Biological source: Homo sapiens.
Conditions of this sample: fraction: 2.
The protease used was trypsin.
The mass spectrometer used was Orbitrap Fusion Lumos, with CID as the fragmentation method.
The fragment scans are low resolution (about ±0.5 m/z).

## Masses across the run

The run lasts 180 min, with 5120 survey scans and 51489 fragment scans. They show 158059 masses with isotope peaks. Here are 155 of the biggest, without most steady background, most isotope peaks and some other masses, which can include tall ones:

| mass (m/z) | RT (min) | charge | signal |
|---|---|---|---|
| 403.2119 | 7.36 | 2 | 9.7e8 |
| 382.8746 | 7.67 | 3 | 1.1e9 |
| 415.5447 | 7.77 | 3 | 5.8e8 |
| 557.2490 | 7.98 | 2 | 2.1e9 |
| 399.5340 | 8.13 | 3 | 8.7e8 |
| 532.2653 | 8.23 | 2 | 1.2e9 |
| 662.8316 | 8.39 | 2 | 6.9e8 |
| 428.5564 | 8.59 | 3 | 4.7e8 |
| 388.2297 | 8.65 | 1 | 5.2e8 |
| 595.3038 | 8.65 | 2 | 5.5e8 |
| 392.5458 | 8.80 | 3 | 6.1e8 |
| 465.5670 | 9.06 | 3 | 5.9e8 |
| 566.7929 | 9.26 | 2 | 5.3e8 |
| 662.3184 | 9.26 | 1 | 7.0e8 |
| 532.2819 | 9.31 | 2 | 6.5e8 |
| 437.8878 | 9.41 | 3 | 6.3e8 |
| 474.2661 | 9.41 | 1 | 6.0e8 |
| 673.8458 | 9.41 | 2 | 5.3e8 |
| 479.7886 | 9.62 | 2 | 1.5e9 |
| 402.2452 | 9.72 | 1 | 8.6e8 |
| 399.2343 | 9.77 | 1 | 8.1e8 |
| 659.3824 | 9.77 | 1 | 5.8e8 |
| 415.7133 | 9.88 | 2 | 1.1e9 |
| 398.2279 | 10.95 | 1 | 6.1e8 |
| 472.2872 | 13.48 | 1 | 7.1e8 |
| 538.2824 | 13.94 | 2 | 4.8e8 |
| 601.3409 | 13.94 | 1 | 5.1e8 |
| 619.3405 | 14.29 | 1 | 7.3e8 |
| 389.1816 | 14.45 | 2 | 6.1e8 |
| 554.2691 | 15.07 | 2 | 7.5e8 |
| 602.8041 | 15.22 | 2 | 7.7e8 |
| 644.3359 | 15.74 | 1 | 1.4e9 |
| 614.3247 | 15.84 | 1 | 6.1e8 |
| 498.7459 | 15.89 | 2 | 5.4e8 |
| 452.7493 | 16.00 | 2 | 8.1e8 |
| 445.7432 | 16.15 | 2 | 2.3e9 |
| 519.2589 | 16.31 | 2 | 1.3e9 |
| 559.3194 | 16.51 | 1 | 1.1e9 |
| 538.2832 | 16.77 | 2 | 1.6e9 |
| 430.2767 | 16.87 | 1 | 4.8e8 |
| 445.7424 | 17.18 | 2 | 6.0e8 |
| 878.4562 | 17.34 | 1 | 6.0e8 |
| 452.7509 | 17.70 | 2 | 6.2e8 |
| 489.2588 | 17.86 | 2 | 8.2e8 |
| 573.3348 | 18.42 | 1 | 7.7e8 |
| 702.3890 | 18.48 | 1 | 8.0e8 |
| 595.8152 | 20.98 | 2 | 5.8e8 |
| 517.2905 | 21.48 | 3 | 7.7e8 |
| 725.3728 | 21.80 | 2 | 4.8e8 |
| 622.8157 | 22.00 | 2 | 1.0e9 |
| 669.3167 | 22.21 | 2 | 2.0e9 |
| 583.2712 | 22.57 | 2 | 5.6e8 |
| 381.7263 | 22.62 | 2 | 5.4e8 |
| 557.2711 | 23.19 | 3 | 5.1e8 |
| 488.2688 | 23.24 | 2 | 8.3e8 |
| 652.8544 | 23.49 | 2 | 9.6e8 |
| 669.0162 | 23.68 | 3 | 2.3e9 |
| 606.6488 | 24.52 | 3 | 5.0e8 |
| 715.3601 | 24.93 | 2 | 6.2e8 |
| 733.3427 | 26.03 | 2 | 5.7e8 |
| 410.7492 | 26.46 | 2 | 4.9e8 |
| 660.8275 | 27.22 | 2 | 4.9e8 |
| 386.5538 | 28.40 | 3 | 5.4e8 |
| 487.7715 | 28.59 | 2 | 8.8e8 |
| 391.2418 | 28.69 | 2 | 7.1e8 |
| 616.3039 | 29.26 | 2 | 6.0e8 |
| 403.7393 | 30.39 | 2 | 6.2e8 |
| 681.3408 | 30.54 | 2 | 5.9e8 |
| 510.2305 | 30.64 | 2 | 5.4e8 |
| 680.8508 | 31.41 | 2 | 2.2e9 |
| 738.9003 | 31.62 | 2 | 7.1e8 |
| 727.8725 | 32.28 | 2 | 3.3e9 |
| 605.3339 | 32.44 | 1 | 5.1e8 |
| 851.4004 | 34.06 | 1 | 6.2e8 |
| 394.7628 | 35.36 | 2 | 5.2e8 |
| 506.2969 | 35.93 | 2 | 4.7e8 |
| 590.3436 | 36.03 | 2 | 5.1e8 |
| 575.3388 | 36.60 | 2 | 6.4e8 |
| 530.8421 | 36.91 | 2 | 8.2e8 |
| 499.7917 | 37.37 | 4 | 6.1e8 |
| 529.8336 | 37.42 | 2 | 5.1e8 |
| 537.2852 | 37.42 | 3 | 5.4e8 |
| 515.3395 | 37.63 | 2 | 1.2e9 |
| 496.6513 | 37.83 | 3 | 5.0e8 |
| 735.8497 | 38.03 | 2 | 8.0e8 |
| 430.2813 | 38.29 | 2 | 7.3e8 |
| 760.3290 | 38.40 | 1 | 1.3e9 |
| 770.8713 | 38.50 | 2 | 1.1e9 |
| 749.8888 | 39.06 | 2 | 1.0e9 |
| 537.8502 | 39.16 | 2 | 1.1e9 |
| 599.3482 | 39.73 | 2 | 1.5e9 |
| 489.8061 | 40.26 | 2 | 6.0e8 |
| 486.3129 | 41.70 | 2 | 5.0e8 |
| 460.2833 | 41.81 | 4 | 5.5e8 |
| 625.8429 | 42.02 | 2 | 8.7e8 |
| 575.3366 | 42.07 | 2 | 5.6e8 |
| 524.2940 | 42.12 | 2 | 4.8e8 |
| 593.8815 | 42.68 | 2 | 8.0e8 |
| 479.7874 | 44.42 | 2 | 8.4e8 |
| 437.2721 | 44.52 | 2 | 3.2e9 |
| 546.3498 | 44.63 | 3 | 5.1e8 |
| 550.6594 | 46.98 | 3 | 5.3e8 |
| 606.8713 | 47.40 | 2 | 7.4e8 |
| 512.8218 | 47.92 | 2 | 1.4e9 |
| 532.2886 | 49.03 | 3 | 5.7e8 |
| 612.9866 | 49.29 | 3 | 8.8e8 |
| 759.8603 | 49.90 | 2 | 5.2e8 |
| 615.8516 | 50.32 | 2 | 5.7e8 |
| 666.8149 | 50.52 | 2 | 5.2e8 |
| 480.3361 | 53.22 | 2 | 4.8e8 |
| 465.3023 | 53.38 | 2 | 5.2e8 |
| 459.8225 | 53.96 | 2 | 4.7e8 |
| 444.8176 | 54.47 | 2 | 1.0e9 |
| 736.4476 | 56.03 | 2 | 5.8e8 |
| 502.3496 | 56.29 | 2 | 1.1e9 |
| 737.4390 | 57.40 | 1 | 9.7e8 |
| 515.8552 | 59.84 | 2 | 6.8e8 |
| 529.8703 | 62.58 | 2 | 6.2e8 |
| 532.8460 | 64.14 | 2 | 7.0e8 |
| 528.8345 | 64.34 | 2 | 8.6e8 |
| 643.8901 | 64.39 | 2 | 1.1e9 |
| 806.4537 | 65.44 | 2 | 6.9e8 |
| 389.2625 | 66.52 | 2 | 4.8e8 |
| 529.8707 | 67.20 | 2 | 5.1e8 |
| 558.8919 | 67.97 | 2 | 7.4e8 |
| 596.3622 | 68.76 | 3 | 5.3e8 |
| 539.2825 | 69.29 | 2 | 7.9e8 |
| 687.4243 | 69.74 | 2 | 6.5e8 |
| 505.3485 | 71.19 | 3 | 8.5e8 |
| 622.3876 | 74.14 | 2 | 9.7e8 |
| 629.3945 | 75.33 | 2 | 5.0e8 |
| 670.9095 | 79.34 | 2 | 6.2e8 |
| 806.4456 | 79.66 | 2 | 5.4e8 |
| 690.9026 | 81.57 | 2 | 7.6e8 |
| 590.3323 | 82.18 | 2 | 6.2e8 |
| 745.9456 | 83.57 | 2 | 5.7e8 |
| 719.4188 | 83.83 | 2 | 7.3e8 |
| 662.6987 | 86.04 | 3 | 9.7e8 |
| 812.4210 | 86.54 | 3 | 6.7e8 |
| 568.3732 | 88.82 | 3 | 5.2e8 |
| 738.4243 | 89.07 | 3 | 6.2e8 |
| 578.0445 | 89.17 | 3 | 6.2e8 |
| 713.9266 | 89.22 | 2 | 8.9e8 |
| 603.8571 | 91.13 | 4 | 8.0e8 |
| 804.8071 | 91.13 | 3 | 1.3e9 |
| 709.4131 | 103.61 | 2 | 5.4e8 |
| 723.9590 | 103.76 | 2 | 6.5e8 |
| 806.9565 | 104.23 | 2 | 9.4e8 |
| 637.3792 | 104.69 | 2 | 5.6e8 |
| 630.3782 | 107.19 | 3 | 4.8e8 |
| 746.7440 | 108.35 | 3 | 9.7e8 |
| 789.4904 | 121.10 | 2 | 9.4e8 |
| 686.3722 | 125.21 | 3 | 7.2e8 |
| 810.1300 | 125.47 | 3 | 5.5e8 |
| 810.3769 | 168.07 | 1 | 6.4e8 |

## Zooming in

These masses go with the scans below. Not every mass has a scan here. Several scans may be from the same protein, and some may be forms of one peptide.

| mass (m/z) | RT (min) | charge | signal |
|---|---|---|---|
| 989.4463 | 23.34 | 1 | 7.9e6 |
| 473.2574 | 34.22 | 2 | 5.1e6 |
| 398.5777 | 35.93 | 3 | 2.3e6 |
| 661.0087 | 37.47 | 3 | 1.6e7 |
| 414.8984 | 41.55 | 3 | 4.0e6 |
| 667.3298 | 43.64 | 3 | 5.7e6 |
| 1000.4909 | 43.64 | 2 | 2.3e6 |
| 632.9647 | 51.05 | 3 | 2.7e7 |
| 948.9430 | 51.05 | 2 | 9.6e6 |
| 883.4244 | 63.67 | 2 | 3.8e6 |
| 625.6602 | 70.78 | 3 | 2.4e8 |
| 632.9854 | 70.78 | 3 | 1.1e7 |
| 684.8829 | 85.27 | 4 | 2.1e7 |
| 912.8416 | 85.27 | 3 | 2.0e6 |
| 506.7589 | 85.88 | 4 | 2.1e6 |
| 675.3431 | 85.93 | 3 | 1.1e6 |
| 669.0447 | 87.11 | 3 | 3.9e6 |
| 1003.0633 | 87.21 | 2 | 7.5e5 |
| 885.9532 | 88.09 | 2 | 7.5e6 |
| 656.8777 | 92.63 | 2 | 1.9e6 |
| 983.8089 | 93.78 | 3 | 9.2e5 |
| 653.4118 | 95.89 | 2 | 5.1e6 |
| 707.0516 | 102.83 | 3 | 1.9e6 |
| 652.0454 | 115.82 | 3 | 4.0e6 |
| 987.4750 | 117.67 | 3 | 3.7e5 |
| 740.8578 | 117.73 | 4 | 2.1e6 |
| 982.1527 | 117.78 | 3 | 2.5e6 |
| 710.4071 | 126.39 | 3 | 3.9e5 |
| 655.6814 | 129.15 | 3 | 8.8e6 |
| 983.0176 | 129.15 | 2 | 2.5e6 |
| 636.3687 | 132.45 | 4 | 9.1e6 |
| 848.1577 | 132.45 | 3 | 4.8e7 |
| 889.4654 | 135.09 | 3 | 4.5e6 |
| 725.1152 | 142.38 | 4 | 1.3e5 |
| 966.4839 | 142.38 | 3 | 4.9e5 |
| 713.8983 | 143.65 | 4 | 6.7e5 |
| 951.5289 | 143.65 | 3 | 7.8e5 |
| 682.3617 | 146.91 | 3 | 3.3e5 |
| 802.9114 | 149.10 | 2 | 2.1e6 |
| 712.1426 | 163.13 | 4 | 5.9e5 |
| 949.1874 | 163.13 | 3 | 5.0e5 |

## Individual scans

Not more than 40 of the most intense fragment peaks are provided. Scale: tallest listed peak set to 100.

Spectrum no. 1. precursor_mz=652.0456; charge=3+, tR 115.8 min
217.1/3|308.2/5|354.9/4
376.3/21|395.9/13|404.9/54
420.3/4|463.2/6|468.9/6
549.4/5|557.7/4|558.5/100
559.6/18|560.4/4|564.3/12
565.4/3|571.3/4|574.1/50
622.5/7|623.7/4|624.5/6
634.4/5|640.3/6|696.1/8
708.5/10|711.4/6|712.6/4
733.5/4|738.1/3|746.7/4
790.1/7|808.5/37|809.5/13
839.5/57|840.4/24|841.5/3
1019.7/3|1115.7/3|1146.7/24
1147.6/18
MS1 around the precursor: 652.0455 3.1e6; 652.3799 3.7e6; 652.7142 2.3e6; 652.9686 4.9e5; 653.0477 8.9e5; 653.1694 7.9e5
Fragment annotation: 376.3 = y1; 564.3 = y3; 711.4 = y4; 808.5 = y5; 404.9 = y5²⁺; 1115.7 = y8; 558.5 = y8²⁺; 708.5 = b4; 354.9 = b4²⁺; 839.5 = b5; 420.3 = b5²⁺; 468.9 = b6²⁺; 1146.7 = b8; 574.1 = b8²⁺; 622.5 = b9²⁺; 696.1 = b10²⁺; 746.7 = b11²⁺; 790.1 = b12²⁺; 395.9 = y5-H2O²⁺; 549.4 = y8-H2O²⁺; 565.4 = y3 13C; 809.5 = y5 13C; 840.4 = b5 13C; 1147.6 = b8 13C
Suggested sequence: (tmt)-HDIIMPPLPFTSK(tmt)
ID confidence: secure
Alternative assignments: nothing close
Source protein: HAUS augmin-like complex subunit 2 (HAUS2, Q9NVX0)

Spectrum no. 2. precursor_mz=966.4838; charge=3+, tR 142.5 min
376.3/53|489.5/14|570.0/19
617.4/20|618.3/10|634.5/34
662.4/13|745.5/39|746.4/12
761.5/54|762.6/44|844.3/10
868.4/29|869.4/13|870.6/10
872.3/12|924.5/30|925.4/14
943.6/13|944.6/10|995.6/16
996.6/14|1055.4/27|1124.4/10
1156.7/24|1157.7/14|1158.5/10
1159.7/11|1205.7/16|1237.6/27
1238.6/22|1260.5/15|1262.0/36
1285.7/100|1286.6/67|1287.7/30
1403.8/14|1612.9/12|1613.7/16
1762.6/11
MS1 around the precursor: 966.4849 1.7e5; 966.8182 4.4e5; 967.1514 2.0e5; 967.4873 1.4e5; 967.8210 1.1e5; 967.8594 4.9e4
Fragment annotation: 376.3 = y1; 489.5 = y2; 617.4 = y3; 745.5 = y4; 995.6 = y6; 1287.7 = y8; 1612.9 = y11; 662.4 = b4; 761.5 = b5; 924.5 = b6; 1156.7 = b8; 1285.7 = b9; 1262.0 = b19²⁺; 618.3 = y3 13C; 746.4 = y4 13C; 925.4 = b6 13C; 1157.7 = b8 13C; 1286.6 = b9 13C
Suggested sequence: (tmt)-GFEVVYMTEPIDEYC(triox)VQQLK(tmt)
ID confidence: probable
Alternative assignments: nothing close
Source protein: Heat shock protein HSP 90-beta (HSP90AB1, P08238) (or a close relative)

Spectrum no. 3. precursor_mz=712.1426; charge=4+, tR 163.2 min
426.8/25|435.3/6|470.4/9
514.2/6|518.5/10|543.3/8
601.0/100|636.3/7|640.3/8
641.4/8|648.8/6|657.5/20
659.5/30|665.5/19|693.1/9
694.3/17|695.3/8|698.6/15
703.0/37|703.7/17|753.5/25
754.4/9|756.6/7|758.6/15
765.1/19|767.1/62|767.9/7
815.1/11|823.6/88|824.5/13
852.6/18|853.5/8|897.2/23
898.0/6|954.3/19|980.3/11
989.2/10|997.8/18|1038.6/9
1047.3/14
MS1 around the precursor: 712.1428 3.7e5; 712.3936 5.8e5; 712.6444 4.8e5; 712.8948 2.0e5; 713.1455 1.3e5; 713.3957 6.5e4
Fragment annotation: 435.3 = y5²⁺; 703.0 = y10²⁺; 767.1 = y11²⁺; 823.6 = y12²⁺; 897.2 = y13²⁺; 954.3 = y14²⁺; 997.8 = y15²⁺; 665.5 = y15³⁺; 1047.3 = y16²⁺; 698.6 = y16³⁺; 543.3 = b3; 640.3 = b4; 753.5 = b5; 852.6 = b6; 601.0 = b9²⁺; 657.5 = b10²⁺; 765.1 = b12²⁺; 980.3 = b16-H2O²⁺; 659.5 = y9²⁺ or y15-H2O³⁺; 754.4 = b5 13C; 853.5 = b6 13C
Suggested sequence: (tmt)-VVDPIVSNFLQSFETAIEHNK(tmt)
ID confidence: secure
Alternative assignments: nothing close
Source protein: DNA-directed RNA polymerase III subunit RPC1 (POLR3A, O14802)

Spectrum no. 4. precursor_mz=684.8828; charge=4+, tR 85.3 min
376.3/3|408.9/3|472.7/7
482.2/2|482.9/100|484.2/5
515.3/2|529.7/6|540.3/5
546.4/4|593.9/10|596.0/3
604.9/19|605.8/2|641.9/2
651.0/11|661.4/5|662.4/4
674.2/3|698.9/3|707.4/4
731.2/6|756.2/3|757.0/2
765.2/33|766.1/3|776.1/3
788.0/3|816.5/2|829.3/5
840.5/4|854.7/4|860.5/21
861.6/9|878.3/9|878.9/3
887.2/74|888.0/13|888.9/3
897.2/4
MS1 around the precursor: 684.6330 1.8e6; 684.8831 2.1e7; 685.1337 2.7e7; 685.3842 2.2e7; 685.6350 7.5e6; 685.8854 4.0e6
Fragment annotation: 376.3 = y1; 546.4 = y3; 661.4 = y4; 482.9 = y6²⁺; 604.9 = y8²⁺; 776.1 = y11²⁺; 840.5 = y12²⁺; 897.2 = y13²⁺; 816.5 = b4; 593.9 = b7²⁺; 651.0 = b8²⁺; 707.4 = b9²⁺; 765.2 = b10²⁺; 887.2 = b12²⁺
Suggested sequence: (tmt)-K(tmt)AGTQIENIDEDFRDGLK(tmt)
ID confidence: secure
Alternative assignments: nothing close
Source protein: Alpha-actinin-4 (ACTN4, O43707)

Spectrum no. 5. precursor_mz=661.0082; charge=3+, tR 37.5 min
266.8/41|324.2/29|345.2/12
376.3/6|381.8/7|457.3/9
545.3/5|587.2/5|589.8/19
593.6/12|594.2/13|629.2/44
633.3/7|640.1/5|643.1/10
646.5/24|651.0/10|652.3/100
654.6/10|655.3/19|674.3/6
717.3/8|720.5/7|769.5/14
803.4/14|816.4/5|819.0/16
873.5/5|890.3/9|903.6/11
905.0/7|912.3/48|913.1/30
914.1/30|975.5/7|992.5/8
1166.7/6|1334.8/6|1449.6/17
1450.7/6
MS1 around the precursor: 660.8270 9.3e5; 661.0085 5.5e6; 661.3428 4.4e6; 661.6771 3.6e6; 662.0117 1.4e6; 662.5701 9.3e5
Fragment annotation: 266.8 = y2²⁺; 324.2 = y3²⁺; 381.8 = y4²⁺; 992.5 = y6; 589.8 = y8²⁺; 654.6 = y9²⁺; 769.5 = y11²⁺; 819.0 = y12²⁺; 345.2 = b1; 545.3 = b3; 674.3 = b4; 803.4 = b5; 890.3 = b6; 1334.8 = b10; 1449.6 = b11; 873.5 = y5-H2O; 975.5 = y6-NH3; 655.3 = prec-H2O³⁺; 1450.7 = b11 13C
Suggested sequence: (tmt)-DVTEESVTEDDK(tmt)R
ID confidence: secure
Alternative assignments: nothing close
Source protein: Overexpressed in colon carcinoma 1 protein (OCC1, Q8TAD7)

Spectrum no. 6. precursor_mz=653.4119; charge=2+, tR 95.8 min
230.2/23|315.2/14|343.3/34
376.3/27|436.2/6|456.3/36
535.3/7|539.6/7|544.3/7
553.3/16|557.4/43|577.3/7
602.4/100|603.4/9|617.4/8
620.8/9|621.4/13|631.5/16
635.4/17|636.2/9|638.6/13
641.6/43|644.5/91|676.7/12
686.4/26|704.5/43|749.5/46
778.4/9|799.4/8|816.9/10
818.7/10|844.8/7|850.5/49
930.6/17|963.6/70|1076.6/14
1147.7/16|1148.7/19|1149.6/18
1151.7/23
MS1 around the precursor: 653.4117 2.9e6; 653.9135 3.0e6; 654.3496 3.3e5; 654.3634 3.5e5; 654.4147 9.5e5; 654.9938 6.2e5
Fragment annotation: 376.3 = y1; 602.4 = y3; 749.5 = y4; 850.5 = y5; 963.6 = y6; 343.3 = b1; 456.3 = b2; 557.4 = b3; 704.5 = b4; 930.6 = b6; 539.6 = b3-H2O; 686.4 = b4-H2O; 315.2 = a1; 644.5 = prec-H2O²⁺; 603.4 = y3 13C
Suggested sequence: (tmt)-ILTFPEK(tmt)
ID confidence: probable
Alternative assignments: nothing close
Source protein: DNA-directed RNA polymerase III subunit RPC1 (POLR3A, O14802)

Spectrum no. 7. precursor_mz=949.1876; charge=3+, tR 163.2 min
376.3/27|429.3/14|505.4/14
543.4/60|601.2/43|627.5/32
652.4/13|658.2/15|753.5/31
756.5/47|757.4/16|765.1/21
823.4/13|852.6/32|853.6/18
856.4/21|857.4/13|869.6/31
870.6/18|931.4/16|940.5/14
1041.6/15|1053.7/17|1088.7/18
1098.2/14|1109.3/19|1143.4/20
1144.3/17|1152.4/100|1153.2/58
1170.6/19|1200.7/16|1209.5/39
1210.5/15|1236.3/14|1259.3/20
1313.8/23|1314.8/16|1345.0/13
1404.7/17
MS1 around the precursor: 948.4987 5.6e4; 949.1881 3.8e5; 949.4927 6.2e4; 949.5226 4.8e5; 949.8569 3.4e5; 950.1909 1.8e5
The same neutral mass as scan 3, at another charge and at about the same time. Shared peaks include that scan's b3, b5, b6, b9²⁺, b12²⁺ and y12²⁺.
Fragment annotation: 376.3 = y1; 627.5 = y3; 756.5 = y4; 869.6 = y5; 940.5 = y6; 1041.6 = y7; 1170.6 = y8; 1404.7 = y10; 823.4 = y12²⁺; 1152.4 = y18²⁺; 1209.5 = y19²⁺; 1259.3 = y20²⁺; 543.4 = b3; 753.5 = b5; 852.6 = b6; 1053.7 = b8; 1200.7 = b9; 601.2 = b9²⁺; 1313.8 = b10; 765.1 = b12²⁺; 1143.4 = y18-H2O²⁺; 757.4 = y4 13C; 853.6 = b6 13C; 870.6 = y5 13C; 1314.8 = b10 13C
Suggested sequence: (tmt)-VVDPIVSNFLQSFETAIEHNK(tmt)
ID confidence: secure
Alternative assignments: nothing close
Source protein: DNA-directed RNA polymerase III subunit RPC1 (POLR3A, O14802)

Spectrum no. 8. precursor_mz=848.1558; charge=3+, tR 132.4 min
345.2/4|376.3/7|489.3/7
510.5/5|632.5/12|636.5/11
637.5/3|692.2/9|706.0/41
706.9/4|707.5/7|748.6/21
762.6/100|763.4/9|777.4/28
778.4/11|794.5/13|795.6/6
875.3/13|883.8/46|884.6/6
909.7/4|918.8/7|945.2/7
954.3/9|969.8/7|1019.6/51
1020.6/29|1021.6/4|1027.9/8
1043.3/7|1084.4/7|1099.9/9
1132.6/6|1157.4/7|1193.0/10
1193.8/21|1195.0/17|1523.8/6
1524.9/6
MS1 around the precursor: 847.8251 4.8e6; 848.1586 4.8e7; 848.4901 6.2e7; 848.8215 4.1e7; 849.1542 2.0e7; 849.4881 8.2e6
Fragment annotation: 376.3 = y1; 489.3 = y2; 636.5 = y3; 707.5 = y4; 794.5 = y5; 1019.6 = y7; 510.5 = y7²⁺; 1132.6 = y8; 883.8 = y11²⁺; 969.8 = y13²⁺; 1043.3 = y14²⁺; 1099.9 = y15²⁺; 345.2 = b1; 777.4 = b5; 632.5 = b7²⁺; 706.0 = b8²⁺; 1523.8 = b9; 762.6 = b9²⁺; 918.8 = b12²⁺; 954.3 = b13²⁺; 1027.9 = b14²⁺; 1084.4 = b15²⁺; 909.7 = b12-H2O²⁺; 945.2 = b13-H2O²⁺; 875.3 = b11²⁺ or y11-NH3²⁺; 637.5 = y3 13C; 778.4 = b5 13C; 795.6 = y5 13C; 1020.6 = y7 13C; 1524.9 = b9 13C
Suggested sequence: (tmt)-DLFGDK(tmt)EFLPQSAFLK(tmt)
ID confidence: secure
Alternative assignments: nothing close
Source protein: Lysosomal acid lipase/cholesteryl ester hydrolase (LIPA, P38571)

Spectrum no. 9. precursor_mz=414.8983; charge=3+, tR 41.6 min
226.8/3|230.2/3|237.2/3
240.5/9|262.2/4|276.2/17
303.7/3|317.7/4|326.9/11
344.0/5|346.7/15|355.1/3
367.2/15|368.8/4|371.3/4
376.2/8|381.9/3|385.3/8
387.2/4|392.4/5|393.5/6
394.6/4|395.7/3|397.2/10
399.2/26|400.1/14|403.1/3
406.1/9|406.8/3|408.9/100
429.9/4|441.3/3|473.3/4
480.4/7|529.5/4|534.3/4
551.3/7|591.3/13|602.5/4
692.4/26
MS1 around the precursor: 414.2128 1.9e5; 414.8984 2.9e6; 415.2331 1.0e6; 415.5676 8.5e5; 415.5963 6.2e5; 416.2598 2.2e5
Fragment annotation: nothing assigned
Suggested sequence: unassigned

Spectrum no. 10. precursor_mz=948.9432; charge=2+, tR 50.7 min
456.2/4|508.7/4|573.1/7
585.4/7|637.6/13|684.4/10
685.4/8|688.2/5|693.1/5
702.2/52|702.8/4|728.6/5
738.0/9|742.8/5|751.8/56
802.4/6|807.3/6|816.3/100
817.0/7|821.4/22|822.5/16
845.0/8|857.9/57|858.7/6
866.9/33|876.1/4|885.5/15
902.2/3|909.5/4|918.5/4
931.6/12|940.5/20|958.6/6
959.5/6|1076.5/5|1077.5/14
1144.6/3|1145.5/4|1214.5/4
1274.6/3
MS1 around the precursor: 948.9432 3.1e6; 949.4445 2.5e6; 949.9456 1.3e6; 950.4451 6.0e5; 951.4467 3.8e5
Fragment annotation: 1076.5 = y9; 456.2 = b2; 585.4 = b3; 684.4 = b4; 821.4 = b5; 958.6 = b6; 1144.6 = b8; 637.6 = b9²⁺; 702.2 = b10²⁺; 751.8 = b11²⁺; 816.3 = b12²⁺; 866.9 = b13²⁺
Suggested sequence: (tmt)-PEEVHHGEEEVETF
ID confidence: secure
Alternative assignments: nothing close
Source protein: Heat shock protein HSP 90-beta (HSP90AB1, P08238) (or a close relative)

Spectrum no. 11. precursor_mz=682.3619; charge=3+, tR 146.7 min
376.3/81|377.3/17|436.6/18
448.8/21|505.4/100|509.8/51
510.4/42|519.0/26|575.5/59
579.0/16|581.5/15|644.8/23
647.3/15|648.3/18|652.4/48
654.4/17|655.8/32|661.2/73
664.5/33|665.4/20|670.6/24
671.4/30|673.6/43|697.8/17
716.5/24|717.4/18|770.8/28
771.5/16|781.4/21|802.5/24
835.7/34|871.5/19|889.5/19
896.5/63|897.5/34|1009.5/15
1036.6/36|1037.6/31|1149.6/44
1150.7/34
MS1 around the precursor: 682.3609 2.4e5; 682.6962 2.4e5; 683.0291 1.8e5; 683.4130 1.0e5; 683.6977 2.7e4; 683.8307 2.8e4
Fragment annotation: 376.3 = y1; 505.4 = y2; 652.4 = y3; 781.4 = y4; 896.5 = y5; 448.8 = y5²⁺; 1009.5 = y6; 579.0 = y7²⁺; 671.4 = b4; 802.5 = b5; 889.5 = b6; 1036.6 = b7; 519.0 = b7²⁺; 1149.6 = b8; 575.5 = b8²⁺; 697.8 = b10²⁺; 770.8 = b11²⁺; 835.7 = b12²⁺; 654.4 = b4-NH3; 871.5 = b6-H2O; 377.3 = y1 13C; 897.5 = y5 13C; 1150.7 = b8 13C
Suggested sequence: (tmt)-LQSIMSFLDEM(ox)EK(tmt)
ID confidence: secure
Alternative assignments: nothing close
Source protein: Centrosomal protein of 131 kDa (CEP131, Q9UPN4)

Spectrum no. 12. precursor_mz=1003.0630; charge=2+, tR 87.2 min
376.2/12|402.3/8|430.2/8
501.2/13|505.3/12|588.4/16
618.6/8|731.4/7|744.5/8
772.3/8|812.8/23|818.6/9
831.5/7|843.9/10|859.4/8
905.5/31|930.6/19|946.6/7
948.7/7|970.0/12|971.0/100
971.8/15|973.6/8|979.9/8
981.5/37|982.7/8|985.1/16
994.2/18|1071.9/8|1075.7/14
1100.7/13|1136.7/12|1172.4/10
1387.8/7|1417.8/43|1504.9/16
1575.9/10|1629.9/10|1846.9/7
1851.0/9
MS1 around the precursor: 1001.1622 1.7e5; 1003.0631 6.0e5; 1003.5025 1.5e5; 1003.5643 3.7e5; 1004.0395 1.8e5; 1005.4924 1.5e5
Fragment annotation: 376.2 = y1; 505.3 = y2; 618.6 = y3; 731.4 = y4; 818.6 = y5; 905.5 = y6; 1075.7 = y8; 1417.8 = y12; 1504.9 = y13; 1575.9 = y14; 430.2 = b2; 501.2 = b3; 588.4 = b4; 772.3 = b6; 859.4 = b7; 930.6 = b8; 1100.7 = b10; 1387.8 = b13; 1629.9 = b15; 843.9 = y15-H2O²⁺; 402.3 = a2; 744.5 = a6; 831.5 = a7; 973.6 = a9; 994.2 = prec-H2O²⁺
Suggested sequence: (tmt)-AEASPSSAAVSSLIEK(tmt)
ID confidence: secure
Alternative assignments: nothing close
Source protein: FYVE, RhoGEF and PH domain-containing protein 1 (FGD1, P98174)

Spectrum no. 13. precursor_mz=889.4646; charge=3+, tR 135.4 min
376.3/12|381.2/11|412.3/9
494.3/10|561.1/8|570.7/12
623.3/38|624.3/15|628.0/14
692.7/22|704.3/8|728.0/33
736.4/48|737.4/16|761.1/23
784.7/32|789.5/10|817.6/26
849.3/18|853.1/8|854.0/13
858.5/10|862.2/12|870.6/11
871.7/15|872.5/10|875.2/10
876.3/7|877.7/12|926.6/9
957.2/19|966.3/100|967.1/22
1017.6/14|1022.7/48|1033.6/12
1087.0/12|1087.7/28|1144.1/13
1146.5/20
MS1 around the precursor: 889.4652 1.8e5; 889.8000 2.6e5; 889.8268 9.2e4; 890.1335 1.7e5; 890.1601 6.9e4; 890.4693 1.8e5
Fragment annotation: 376.3 = y1; 628.0 = y6²⁺; 728.0 = y8²⁺; 784.7 = y9²⁺; 849.3 = y10²⁺; 966.3 = y12²⁺; 1022.7 = y13²⁺; 1087.0 = y14²⁺; 1144.1 = y15²⁺; 381.2 = b1; 494.3 = b2; 623.3 = b3; 736.4 = b4; 1146.5 = b15²⁺; 957.2 = y12-H2O²⁺; 624.3 = b3 13C; 737.4 = b4 13C
Suggested sequence: (tmt)-C(triox)LELFSELAEDK(tmt)ENYK(tmt)
ID confidence: probable
Alternative assignments: nothing close
Source protein: Heat shock protein HSP 90-beta (HSP90AB1, P08238)

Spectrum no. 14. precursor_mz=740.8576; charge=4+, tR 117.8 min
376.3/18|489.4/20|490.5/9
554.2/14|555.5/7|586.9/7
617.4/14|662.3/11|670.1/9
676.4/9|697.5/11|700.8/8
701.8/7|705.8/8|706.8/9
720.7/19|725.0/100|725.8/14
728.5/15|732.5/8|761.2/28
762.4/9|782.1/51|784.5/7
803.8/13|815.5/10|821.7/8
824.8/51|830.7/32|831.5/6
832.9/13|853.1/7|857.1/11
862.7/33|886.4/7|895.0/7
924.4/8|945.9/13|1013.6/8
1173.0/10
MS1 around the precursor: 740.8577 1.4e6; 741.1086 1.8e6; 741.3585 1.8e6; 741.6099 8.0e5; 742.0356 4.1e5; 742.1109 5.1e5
Against scan 2, the neutral mass is about 62.97 Da heavier. Recurring here: scan 2's b4, b6, y1, y2 and y3.
Fragment annotation: 376.3 = y1; 489.4 = y2; 617.4 = y3; 782.1 = y10²⁺; 830.7 = y11²⁺; 895.0 = y12²⁺; 945.9 = y13²⁺; 662.3 = b4; 924.4 = b6; 586.9 = b8²⁺; 832.9 = b12²⁺; 728.5 = y4-NH3
Suggested sequence: (tmt)-GFEVVYM(ox)TEPIDEYC(cam)VQQLK(tmt), carrying a calcium ion in place of two protons (+37.947 Da) at an undetermined site
ID confidence: probable
Alternative assignments: nothing close
Source protein: Heat shock protein HSP 90-beta (HSP90AB1, P08238) (or a close relative)

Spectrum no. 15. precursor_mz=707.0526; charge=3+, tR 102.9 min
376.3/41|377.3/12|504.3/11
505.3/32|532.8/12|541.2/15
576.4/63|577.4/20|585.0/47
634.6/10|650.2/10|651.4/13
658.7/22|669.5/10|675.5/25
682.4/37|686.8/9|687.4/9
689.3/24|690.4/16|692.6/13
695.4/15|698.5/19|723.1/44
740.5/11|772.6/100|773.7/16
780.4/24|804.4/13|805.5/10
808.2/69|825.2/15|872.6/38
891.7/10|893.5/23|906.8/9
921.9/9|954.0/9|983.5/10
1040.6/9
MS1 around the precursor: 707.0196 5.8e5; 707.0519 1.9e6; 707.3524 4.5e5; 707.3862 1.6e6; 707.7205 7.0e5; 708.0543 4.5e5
Fragment annotation: 376.3 = y1; 505.3 = y2; 576.4 = y3; 675.5 = y4; 804.4 = y5; 682.4 = y10²⁺; 541.2 = b3; 983.5 = b7; 585.0 = b9²⁺; 658.7 = b10²⁺; 723.1 = b11²⁺; 772.6 = b12²⁺; 808.2 = b13²⁺; 872.6 = b14²⁺; 377.3 = y1 13C; 577.4 = y3 13C
Suggested sequence: (tmt)-DPVTNLNNAFEVAEK(tmt)
ID confidence: secure
Alternative assignments: nothing close
Source protein: Alpha-actinin-4 (ACTN4, O43707)

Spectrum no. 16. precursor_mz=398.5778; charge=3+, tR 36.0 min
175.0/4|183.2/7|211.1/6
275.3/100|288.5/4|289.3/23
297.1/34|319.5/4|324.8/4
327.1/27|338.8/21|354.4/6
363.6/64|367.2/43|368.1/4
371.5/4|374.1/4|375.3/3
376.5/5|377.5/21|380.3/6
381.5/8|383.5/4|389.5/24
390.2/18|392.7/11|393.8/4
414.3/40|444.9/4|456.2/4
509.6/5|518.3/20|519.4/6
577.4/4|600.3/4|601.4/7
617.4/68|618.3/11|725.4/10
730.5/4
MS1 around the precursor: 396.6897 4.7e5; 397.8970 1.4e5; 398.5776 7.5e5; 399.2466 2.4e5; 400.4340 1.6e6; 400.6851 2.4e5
Fragment annotation: 175.0 = y1; 389.5 = y3; 518.3 = y4; 617.4 = y5; 730.5 = y6; 414.3 = y7²⁺; 367.2 = b1; 577.4 = b3; 289.3 = b3²⁺; 338.8 = b4²⁺; 392.7 = prec-H2O³⁺; 368.1 = b1 13C; 519.4 = y4 13C; 618.3 = y5 13C
Suggested sequence: (tmt)-HPIVETLR
ID confidence: secure
Alternative assignments: nothing close
Source protein: Heat shock protein HSP 90-beta (HSP90AB1, P08238)

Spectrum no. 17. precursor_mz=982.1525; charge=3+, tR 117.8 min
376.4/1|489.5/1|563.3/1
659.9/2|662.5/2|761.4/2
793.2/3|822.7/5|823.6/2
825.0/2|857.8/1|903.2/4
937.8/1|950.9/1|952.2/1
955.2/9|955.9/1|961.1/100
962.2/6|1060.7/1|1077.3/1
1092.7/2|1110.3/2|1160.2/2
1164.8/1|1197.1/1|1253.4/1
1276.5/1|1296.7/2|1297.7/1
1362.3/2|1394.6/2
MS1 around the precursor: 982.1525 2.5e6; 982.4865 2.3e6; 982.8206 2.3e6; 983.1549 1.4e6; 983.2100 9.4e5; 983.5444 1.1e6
Fragment annotation: 822.7 = y11²⁺; 662.5 = b4; 761.4 = b5
Suggested sequence: (tmt)-GFEVVYM(ox)TEPIDEYC(cam)VQQLK(tmt) with a sodium ion in place of a proton (+21.982 Da) (unlocalised)
ID confidence: uncertain
Alternative assignments: nothing close
Source protein: Heat shock protein HSP 90-beta (HSP90AB1, P08238) (or a close relative), if the peptide is right

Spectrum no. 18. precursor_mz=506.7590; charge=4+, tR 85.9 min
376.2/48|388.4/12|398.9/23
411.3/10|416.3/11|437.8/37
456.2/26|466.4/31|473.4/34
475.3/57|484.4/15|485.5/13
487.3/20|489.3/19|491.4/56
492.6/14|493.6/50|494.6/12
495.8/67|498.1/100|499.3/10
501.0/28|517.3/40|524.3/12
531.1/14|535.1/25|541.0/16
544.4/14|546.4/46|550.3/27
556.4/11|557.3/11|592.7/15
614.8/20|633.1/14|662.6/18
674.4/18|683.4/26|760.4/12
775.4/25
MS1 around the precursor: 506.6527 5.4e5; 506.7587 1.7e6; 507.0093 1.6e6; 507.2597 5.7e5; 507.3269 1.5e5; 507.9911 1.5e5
Fragment annotation: 376.2 = y1; 475.3 = y2; 546.4 = y3; 398.9 = y5²⁺; 633.1 = y8²⁺; 760.4 = b5; 614.8 = b8²⁺; 683.4 = b9²⁺; 775.4 = b11²⁺
Suggested sequence: (tmt)-SLTNDWEDHLAVK(tmt) plus a calcium ion in place of two protons (+37.947 Da), site not determined
ID confidence: probable
Alternative assignments: nothing close
Source protein: Heat shock protein HSP 90-beta (HSP90AB1, P08238) (or a close relative)

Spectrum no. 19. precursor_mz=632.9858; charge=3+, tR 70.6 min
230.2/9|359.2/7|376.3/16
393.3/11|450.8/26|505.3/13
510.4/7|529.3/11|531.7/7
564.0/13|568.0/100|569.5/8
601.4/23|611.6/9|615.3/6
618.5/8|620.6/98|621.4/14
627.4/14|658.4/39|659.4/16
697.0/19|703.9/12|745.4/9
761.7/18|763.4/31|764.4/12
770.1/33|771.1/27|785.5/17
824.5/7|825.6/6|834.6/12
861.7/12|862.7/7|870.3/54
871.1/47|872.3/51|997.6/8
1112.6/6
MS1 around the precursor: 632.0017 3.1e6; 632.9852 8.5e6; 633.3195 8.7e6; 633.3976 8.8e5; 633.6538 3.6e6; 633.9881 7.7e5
Fragment annotation: 376.3 = y1; 505.3 = y2; 785.5 = y4; 393.3 = y4²⁺; 450.8 = y5²⁺; 564.0 = y7²⁺; 620.6 = y8²⁺; 770.1 = y11²⁺; 359.2 = b1; 529.3 = b3; 658.4 = b4; 997.6 = b7; 1112.6 = b8; 697.0 = b10²⁺; 761.7 = b11²⁺; 627.4 = prec-H2O³⁺; 659.4 = b4 13C
Suggested sequence: (tmt)-EGLELPEDEEEK(tmt) + a sodium ion in place of a proton (+21.982 Da) (site open)
ID confidence: probable
Alternative assignments: nothing close
Source protein: Heat shock protein HSP 90-beta (HSP90AB1, P08238) (or a close relative)

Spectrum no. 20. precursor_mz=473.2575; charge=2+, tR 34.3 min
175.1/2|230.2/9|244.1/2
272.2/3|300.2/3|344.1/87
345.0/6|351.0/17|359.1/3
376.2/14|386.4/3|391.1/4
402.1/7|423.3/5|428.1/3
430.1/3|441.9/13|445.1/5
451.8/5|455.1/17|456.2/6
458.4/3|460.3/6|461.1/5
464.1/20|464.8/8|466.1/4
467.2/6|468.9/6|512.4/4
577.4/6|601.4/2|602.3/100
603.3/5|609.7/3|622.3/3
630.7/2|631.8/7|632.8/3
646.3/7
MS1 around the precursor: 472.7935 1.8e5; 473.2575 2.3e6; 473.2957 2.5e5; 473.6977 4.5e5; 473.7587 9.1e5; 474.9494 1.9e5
Fragment annotation: nothing assigned
Suggested sequence: unassigned

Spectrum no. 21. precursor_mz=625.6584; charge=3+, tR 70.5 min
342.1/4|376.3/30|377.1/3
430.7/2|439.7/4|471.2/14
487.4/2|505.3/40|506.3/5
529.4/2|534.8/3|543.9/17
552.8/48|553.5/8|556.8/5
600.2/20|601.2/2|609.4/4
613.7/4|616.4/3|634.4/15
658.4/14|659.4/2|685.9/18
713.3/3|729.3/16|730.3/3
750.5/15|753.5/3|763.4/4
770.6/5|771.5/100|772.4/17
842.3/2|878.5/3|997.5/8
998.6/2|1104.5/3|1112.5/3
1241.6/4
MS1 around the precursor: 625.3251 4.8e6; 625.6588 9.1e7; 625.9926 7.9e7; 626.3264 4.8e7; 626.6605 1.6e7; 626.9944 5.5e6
Relative to scan 19, the neutral mass is about 21.98 Da lighter. The peaks in common include scan 19's b3, b4, b7, b8, y1 and y2. Shifted by that mass, divided by the ion's charge: that scan's b10²⁺ to 685.9, y4 to 763.4, y5²⁺ to 439.7, y7²⁺ to 552.8, y8²⁺ to 609.4.
Fragment annotation: 376.3 = y1; 505.3 = y2; 634.4 = y3; 763.4 = y4; 878.5 = y5; 439.7 = y5²⁺; 1104.5 = y7; 552.8 = y7²⁺; 609.4 = y8²⁺; 529.4 = b3; 658.4 = b4; 771.5 = b5; 997.5 = b7; 1112.5 = b8; 556.8 = b8²⁺; 1241.6 = b9; 685.9 = b10²⁺; 487.4 = y2-H2O; 616.4 = y3-H2O; 543.9 = y7-H2O²⁺; 753.5 = b5-H2O; 377.1 = y1 13C; 506.3 = y2 13C; 659.4 = b4 13C; 772.4 = b5 13C; 998.6 = b7 13C
Suggested sequence: (tmt)-EGLELPEDEEEK(tmt)
ID confidence: secure
Alternative assignments: nothing close
Source protein: Heat shock protein HSP 90-beta (HSP90AB1, P08238) (or a close relative)

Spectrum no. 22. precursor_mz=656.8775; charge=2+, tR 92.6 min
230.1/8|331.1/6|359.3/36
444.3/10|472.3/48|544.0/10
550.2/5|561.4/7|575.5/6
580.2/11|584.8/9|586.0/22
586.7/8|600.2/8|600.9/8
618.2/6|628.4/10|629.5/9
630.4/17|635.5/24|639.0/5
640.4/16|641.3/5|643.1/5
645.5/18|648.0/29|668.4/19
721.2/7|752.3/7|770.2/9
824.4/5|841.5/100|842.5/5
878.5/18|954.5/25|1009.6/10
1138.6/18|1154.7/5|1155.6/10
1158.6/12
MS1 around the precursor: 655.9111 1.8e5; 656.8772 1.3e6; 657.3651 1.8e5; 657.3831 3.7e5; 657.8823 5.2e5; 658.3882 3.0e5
Fragment annotation: 645.5 = y5; 841.5 = y7; 954.5 = y8; 359.3 = b1; 472.3 = b2; 668.4 = b4; 878.5 = b6; 1009.6 = b7; 1138.6 = b8; 628.4 = y5-NH3; 824.4 = y7-NH3; 331.1 = a1; 444.3 = a2; 640.4 = a4; 648.0 = prec-H2O²⁺; 842.5 = y7 13C
Suggested sequence: (tmt)-EIPVPLMER
ID confidence: secure
Alternative assignments: nothing close
Source protein: FYVE, RhoGEF and PH domain-containing protein 1 (FGD1, P98174)

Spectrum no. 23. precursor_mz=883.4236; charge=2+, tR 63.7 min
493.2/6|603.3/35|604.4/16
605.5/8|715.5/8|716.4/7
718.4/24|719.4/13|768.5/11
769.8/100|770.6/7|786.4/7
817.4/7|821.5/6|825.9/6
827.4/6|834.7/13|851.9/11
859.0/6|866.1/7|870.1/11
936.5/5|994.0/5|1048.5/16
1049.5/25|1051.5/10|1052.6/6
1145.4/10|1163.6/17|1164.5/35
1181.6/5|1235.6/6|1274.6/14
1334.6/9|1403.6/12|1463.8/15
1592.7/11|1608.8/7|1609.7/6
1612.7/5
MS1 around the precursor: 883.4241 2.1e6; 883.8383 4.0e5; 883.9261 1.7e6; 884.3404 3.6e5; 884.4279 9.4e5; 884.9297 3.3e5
Fragment annotation: 603.3 = y5; 718.4 = y6; 1051.5 = y9; 769.8 = y11²⁺; 827.4 = y12²⁺; 715.5 = b4; 786.4 = b5; 1048.5 = b7; 1163.6 = b8; 768.5 = b5-H2O; 1145.4 = b8-H2O; 604.4 = y5 13C; 719.4 = y6 13C; 1052.6 = y9 13C
Suggested sequence: (ac)-ADK(tmt)EAFDDAVEER
ID confidence: secure
Alternative assignments: nothing close
Source protein: a variant or close relative of Histone-binding protein RBBP4 (RBBP4, Q09028)

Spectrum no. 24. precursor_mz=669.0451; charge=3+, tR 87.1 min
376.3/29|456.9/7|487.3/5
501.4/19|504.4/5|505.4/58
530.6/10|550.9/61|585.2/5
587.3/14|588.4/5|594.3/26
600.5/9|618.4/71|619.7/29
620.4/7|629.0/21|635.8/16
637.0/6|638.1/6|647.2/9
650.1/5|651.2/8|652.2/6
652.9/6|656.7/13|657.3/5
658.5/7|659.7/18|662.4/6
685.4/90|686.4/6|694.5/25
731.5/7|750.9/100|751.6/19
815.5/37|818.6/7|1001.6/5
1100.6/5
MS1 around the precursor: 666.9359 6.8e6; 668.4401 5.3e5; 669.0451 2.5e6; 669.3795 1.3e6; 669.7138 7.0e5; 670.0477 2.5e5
Same neutral mass as scan 12, at another charge and at about the same time. The peaks in common include scan 12's b3, b10, y1, y2, y3, y4 and y5.
Fragment annotation: 376.3 = y1; 505.4 = y2; 618.4 = y3; 731.5 = y4; 818.6 = y5; 501.4 = b3; 685.4 = b5; 1001.6 = b9; 1100.6 = b10; 550.9 = b10²⁺; 594.3 = b11²⁺; 638.1 = b12²⁺; 694.5 = b13²⁺; 750.9 = b14²⁺; 815.5 = b15²⁺; 487.3 = y2-H2O; 600.5 = y3-H2O; 456.9 = b8-H2O²⁺; 629.0 = b12-H2O²⁺; 686.4 = b5 13C
Suggested sequence: (tmt)-AEASPSSAAVSSLIEK(tmt)
ID confidence: secure
Alternative assignments: nothing close
Source protein: FYVE, RhoGEF and PH domain-containing protein 1 (FGD1, P98174)

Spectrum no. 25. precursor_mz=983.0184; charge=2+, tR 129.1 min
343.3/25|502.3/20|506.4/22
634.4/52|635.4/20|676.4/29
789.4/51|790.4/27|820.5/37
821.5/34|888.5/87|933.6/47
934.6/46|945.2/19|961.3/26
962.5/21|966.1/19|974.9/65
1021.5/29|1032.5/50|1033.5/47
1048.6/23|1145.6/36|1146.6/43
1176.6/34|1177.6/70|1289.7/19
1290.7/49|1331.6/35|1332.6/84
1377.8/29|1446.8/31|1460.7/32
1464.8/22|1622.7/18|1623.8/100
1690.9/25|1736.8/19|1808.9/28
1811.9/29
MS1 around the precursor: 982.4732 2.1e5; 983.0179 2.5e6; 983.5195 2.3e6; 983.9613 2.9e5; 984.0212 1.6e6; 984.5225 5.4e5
Fragment annotation: 502.3 = y4; 676.4 = y6; 789.4 = y7; 1032.5 = y9; 1145.6 = y10; 1331.6 = y11; 1622.7 = y13; 343.3 = b1; 506.4 = b2; 634.4 = b3; 820.5 = b4; 933.6 = b5; 1176.6 = b7; 1289.7 = b8; 1446.8 = b10-NH3; 974.9 = prec-NH3²⁺; 635.4 = b3 13C; 790.4 = y7 13C
Suggested sequence: (tmt)-IYQWINELSSPETR
ID confidence: secure
Alternative assignments: nothing close
Source protein: CCR4-NOT transcription complex subunit 9 (CNOT9, Q92600)

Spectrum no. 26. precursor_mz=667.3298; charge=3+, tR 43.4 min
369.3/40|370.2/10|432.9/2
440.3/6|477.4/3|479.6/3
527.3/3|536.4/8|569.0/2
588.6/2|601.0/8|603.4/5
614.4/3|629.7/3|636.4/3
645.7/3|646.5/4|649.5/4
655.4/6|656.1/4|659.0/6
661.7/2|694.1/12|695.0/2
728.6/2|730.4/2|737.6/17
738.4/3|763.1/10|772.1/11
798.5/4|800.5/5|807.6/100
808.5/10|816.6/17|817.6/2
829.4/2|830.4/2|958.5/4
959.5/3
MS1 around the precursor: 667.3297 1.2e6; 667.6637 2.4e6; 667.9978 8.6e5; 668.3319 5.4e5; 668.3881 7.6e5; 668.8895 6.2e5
Fragment annotation: 369.3 = y3; 440.3 = y4; 527.3 = y5; 614.4 = y6; 800.5 = y8; 730.4 = b4; 829.4 = b5; 958.5 = b6; 601.0 = b8²⁺; 694.1 = b10²⁺; 737.6 = b11²⁺; 816.6 = b13²⁺; 772.1 = b12-H2O²⁺; 807.6 = b13-H2O²⁺; 370.2 = y3 13C; 959.5 = b6 13C
Suggested sequence: (tmt)-DQEQVELEGESSAPPR
ID confidence: probable
Alternative assignments: nothing close
Source protein: DET1- and DDB1-associated protein 1 (DDA1, Q9BW61)

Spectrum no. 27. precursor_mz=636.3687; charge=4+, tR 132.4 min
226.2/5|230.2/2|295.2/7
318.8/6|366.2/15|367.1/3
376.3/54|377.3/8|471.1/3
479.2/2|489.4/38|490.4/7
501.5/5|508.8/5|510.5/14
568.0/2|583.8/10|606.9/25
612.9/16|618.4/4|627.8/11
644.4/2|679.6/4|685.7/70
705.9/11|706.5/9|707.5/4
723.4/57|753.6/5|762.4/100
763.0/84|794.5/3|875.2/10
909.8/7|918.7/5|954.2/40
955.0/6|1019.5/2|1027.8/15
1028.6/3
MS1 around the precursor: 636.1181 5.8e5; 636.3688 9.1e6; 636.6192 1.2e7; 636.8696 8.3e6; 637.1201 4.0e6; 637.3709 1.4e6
The same neutral mass as scan 8, at another charge and at about the same time. The peaks in common include scan 8's b12²⁺, b13²⁺, b14²⁺, y1, y2, y5, y7 and y7²⁺.
Fragment annotation: 376.3 = y1; 489.4 = y2; 318.8 = y3²⁺; 794.5 = y5; 1019.5 = y7; 510.5 = y7²⁺; 627.8 = y12³⁺; 568.0 = b6²⁺; 705.9 = b8²⁺; 762.4 = b9²⁺; 875.2 = b11²⁺; 918.7 = b12²⁺; 954.2 = b13²⁺; 1027.8 = b14²⁺; 618.4 = y3-H2O; 644.4 = b4-H2O; 377.3 = y1 13C; 490.4 = y2 13C
Suggested sequence: (tmt)-DLFGDK(tmt)EFLPQSAFLK(tmt)
ID confidence: secure
Alternative assignments: nothing close
Source protein: Lysosomal acid lipase/cholesteryl ester hydrolase (LIPA, P38571)

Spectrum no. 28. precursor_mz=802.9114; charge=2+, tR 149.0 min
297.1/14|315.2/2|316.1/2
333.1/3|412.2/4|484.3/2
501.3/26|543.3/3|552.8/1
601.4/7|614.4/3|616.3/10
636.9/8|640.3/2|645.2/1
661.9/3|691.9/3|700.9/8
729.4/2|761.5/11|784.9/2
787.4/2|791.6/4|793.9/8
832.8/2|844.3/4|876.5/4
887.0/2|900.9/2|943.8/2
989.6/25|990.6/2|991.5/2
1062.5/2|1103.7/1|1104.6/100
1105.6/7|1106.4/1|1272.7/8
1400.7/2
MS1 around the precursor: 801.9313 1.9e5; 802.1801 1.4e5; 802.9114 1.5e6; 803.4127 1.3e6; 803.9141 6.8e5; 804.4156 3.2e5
Fragment annotation: 333.1 = y2; 501.3 = y4; 616.3 = y5; 844.3 = y7; 991.5 = y8; 543.3 = b3; 614.4 = b4; 761.5 = b5; 876.5 = b6; 989.6 = b7; 1104.6 = b8; 1272.7 = b10; 1400.7 = b11; 315.2 = y2-H2O; 793.9 = prec-H2O²⁺; 990.6 = b7 13C; 1105.6 = b8 13C
Suggested sequence: (tmt)-ALEAFDLDPAQW
ID confidence: secure
Alternative assignments: nothing close
Source protein: Serine hydroxymethyltransferase, mitochondrial (SHMT2, P34897)

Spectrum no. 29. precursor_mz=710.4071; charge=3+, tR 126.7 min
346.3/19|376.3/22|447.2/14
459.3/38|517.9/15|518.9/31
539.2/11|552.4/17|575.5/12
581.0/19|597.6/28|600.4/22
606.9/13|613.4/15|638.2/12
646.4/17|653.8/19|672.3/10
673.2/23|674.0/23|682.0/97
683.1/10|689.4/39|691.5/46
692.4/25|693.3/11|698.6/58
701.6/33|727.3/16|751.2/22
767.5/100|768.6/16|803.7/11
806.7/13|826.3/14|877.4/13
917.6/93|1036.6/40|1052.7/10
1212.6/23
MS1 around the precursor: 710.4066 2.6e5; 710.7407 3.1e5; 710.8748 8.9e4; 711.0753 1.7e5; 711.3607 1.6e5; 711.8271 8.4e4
Fragment annotation: 376.3 = y1; 447.2 = y2; 691.5 = y4; 346.3 = y4²⁺; 917.6 = y6; 459.3 = y6²⁺; 539.2 = y7²⁺; 682.0 = y10²⁺; 767.5 = b5; 1052.7 = b8; 1212.6 = b9; 606.9 = b9²⁺; 877.4 = b14²⁺; 581.0 = y8-H2O²⁺; 517.9 = b8-H2O²⁺; 646.4 = b10-H2O²⁺; 692.4 = y4 13C
Suggested sequence: (tmt)-LTLPIPSTC(cam)PEPFAK(tmt)
ID confidence: probable
Alternative assignments: nothing close
Source protein: Mitogen-activated protein kinase kinase kinase 21 (MAP3K21, Q5TCX8)

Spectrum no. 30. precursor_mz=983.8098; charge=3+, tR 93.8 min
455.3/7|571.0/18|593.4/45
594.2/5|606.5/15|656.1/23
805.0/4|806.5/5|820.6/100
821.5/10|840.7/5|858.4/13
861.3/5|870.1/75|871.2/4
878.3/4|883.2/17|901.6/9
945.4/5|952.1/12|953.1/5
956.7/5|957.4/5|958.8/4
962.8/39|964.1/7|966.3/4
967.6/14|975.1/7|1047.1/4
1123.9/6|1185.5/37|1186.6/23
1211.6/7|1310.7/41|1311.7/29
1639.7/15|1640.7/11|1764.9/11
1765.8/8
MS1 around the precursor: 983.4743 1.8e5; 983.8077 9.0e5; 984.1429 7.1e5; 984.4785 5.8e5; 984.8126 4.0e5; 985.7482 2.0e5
Fragment annotation: 878.3 = y8; 1185.5 = y11; 593.4 = y11²⁺; 1639.7 = y15; 820.6 = y15²⁺; 870.1 = y16²⁺; 858.4 = b6; 571.0 = b9²⁺; 1211.6 = b10; 606.5 = b10²⁺; 1310.7 = b11; 656.1 = b11²⁺; 1764.9 = b15; 883.2 = b15²⁺; 1186.6 = y11 13C; 1311.7 = b11 13C; 1640.7 = y15 13C; 1765.8 = b15 13C
Suggested sequence: (tmt)-EVAAEEPNAAVPDEIPPLEGDEDASR
ID confidence: uncertain
Alternative assignments: nothing close
Source protein: Heat shock protein HSP 90-beta (HSP90AB1, P08238), if the peptide is right

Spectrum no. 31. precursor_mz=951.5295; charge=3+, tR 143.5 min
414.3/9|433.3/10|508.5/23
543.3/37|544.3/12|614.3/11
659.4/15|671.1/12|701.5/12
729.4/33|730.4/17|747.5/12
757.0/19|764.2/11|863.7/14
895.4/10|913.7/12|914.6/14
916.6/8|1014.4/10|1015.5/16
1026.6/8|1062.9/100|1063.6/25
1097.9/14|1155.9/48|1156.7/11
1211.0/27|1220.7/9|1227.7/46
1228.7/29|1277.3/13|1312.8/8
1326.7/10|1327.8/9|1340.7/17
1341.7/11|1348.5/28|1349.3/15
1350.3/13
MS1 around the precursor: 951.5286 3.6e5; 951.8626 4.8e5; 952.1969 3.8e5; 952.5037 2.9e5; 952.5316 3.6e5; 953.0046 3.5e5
Fragment annotation: 433.3 = y2; 659.4 = y4; 916.6 = y6; 1015.5 = y7; 508.5 = y7²⁺; 1227.7 = y9; 614.3 = y9²⁺; 1340.7 = y10; 671.1 = y10²⁺; 764.2 = y11²⁺; 863.7 = y13²⁺; 1014.4 = y16²⁺; 1062.9 = y17²⁺; 1155.9 = y18²⁺; 414.3 = b2; 543.3 = b3; 729.4 = b4; 1026.6 = b7; 1326.7 = b10; 757.0 = b11²⁺; 1097.9 = b17²⁺; 895.4 = b6-H2O; 1211.0 = b19²⁺ or y19-H2O²⁺; 544.3 = b3 13C; 730.4 = b4 13C; 1228.7 = y9 13C; 1327.8 = b10 13C; 1341.7 = y10 13C
Suggested sequence: (tmt)-ALEWPSLTAQWLPDVTRPEGK(tmt)
ID confidence: secure
Alternative assignments: nothing close
Source protein: Histone-binding protein RBBP4 (RBBP4, Q09028)

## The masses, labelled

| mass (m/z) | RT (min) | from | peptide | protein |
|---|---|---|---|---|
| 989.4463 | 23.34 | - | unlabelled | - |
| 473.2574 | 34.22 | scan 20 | unlabelled | - |
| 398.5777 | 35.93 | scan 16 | (tmt)-HPIVETLR | HSP90AB1 |
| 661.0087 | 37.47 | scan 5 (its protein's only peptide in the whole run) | (tmt)-DVTEESVTEDDK(tmt)R | OCC1 (rests on one peptide) |
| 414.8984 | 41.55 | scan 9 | unlabelled | - |
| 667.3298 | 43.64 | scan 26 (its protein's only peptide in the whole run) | (tmt)-DQEQVELEGESSAPPR | DDA1 (rests on one peptide) |
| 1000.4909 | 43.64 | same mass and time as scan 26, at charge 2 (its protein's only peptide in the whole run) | (tmt)-DQEQVELEGESSAPPR | DDA1 (rests on one peptide) |
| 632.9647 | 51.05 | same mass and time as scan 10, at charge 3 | (tmt)-PEEVHHGEEEVETF | HSP90AB1 (or a close relative) |
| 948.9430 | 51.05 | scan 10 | (tmt)-PEEVHHGEEEVETF | HSP90AB1 (or a close relative) |
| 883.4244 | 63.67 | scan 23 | (ac)-ADK(tmt)EAFDDAVEER | a variant or close relative of RBBP4 |
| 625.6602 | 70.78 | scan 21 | (tmt)-EGLELPEDEEEK(tmt) | HSP90AB1 (or a close relative) |
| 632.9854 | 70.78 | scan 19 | (tmt)-EGLELPEDEEEK(tmt) with a sodium ion in place of a proton (+21.982 Da) (unlocalised) | HSP90AB1 (or a close relative) |
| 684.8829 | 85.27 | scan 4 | (tmt)-K(tmt)AGTQIENIDEDFRDGLK(tmt) | ACTN4 |
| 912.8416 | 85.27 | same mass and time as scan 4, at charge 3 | (tmt)-K(tmt)AGTQIENIDEDFRDGLK(tmt) | ACTN4 |
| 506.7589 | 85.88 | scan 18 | (tmt)-SLTNDWEDHLAVK(tmt) with a calcium ion in place of two protons (+37.947 Da); the site is not settled | HSP90AB1 (or a close relative) |
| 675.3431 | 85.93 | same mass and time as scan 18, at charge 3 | (tmt)-SLTNDWEDHLAVK(tmt) + a calcium ion in place of two protons (+37.947 Da) (site open) | HSP90AB1 (or a close relative) |
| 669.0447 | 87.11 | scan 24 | (tmt)-AEASPSSAAVSSLIEK(tmt) | FGD1 |
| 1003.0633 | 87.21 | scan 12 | (tmt)-AEASPSSAAVSSLIEK(tmt) | FGD1 |
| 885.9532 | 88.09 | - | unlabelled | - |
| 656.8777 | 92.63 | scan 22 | (tmt)-EIPVPLMER | FGD1 |
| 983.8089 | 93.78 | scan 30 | (tmt)-EVAAEEPNAAVPDEIPPLEGDEDASR (uncertain) | HSP90AB1, if the peptide is right |
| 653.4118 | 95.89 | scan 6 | (tmt)-ILTFPEK(tmt) | POLR3A |
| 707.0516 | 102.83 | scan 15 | (tmt)-DPVTNLNNAFEVAEK(tmt) | ACTN4 |
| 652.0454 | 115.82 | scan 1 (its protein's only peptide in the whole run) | (tmt)-HDIIMPPLPFTSK(tmt) | HAUS2 (rests on one peptide) |
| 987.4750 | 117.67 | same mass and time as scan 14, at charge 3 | (tmt)-GFEVVYM(ox)TEPIDEYC(cam)VQQLK(tmt), carrying a calcium ion in place of two protons (+37.947 Da) at an undetermined site | HSP90AB1 (or a close relative) |
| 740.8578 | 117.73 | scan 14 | (tmt)-GFEVVYM(ox)TEPIDEYC(cam)VQQLK(tmt), carrying a calcium ion in place of two protons (+37.947 Da) at an undetermined site | HSP90AB1 (or a close relative) |
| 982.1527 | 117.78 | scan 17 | (tmt)-GFEVVYM(ox)TEPIDEYC(cam)VQQLK(tmt), carrying a sodium ion in place of a proton (+21.982 Da) at an undetermined site (only a guess) | HSP90AB1 (or a close relative), if the peptide is right |
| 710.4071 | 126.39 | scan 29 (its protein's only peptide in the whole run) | (tmt)-LTLPIPSTC(cam)PEPFAK(tmt) | MAP3K21 (rests on one peptide) |
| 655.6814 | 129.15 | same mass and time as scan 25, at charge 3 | (tmt)-IYQWINELSSPETR | CNOT9 |
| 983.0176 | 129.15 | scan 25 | (tmt)-IYQWINELSSPETR | CNOT9 |
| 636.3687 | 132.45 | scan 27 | (tmt)-DLFGDK(tmt)EFLPQSAFLK(tmt) | LIPA |
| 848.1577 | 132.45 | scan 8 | (tmt)-DLFGDK(tmt)EFLPQSAFLK(tmt) | LIPA |
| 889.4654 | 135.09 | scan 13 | (tmt)-C(triox)LELFSELAEDK(tmt)ENYK(tmt) | HSP90AB1 |
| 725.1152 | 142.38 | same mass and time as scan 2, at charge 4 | (tmt)-GFEVVYMTEPIDEYC(triox)VQQLK(tmt) | HSP90AB1 (or a close relative) |
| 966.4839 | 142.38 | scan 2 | (tmt)-GFEVVYMTEPIDEYC(triox)VQQLK(tmt) | HSP90AB1 (or a close relative) |
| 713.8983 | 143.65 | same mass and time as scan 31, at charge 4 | (tmt)-ALEWPSLTAQWLPDVTRPEGK(tmt) | RBBP4 |
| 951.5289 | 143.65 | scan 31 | (tmt)-ALEWPSLTAQWLPDVTRPEGK(tmt) | RBBP4 |
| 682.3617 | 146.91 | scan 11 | (tmt)-LQSIMSFLDEM(ox)EK(tmt) | CEP131 |
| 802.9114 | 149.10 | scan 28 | (tmt)-ALEAFDLDPAQW | SHMT2 |
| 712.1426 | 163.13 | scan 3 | (tmt)-VVDPIVSNFLQSFETAIEHNK(tmt) | POLR3A |
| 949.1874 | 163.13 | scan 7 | (tmt)-VVDPIVSNFLQSFETAIEHNK(tmt) | POLR3A |

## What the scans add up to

- Scans 2, 10, 13, 14, 16, 18, 19 and 21: 6 peptides of Heat shock protein HSP 90-beta (HSP90AB1, P08238). These scans cover residues 2-15, 307-319, 412-427, 507-526, 539-550 and 632-639 of its 724 residues. 4 of the peptides could also come from a close relative. Scans 17 and 30 may belong here too.
- Scans 3, 6 and 7: 2 peptides of DNA-directed RNA polymerase III subunit RPC1 (POLR3A, O14802). These scans cover residues 185-205 and 389-395 of its 1390 residues.
- Scans 4 and 15: 2 peptides of Alpha-actinin-4 (ACTN4, O43707). These scans cover residues 66-83 and 219-233 of its 911 residues.
- Scans 12, 22 and 24: 2 peptides of FYVE, RhoGEF and PH domain-containing protein 1 (FGD1, P98174). These scans cover residues 202-217 and 354-362 of its 961 residues.
- Scans 23 and 31: 2 peptides of Histone-binding protein RBBP4 (RBBP4, Q09028) or of its close relatives.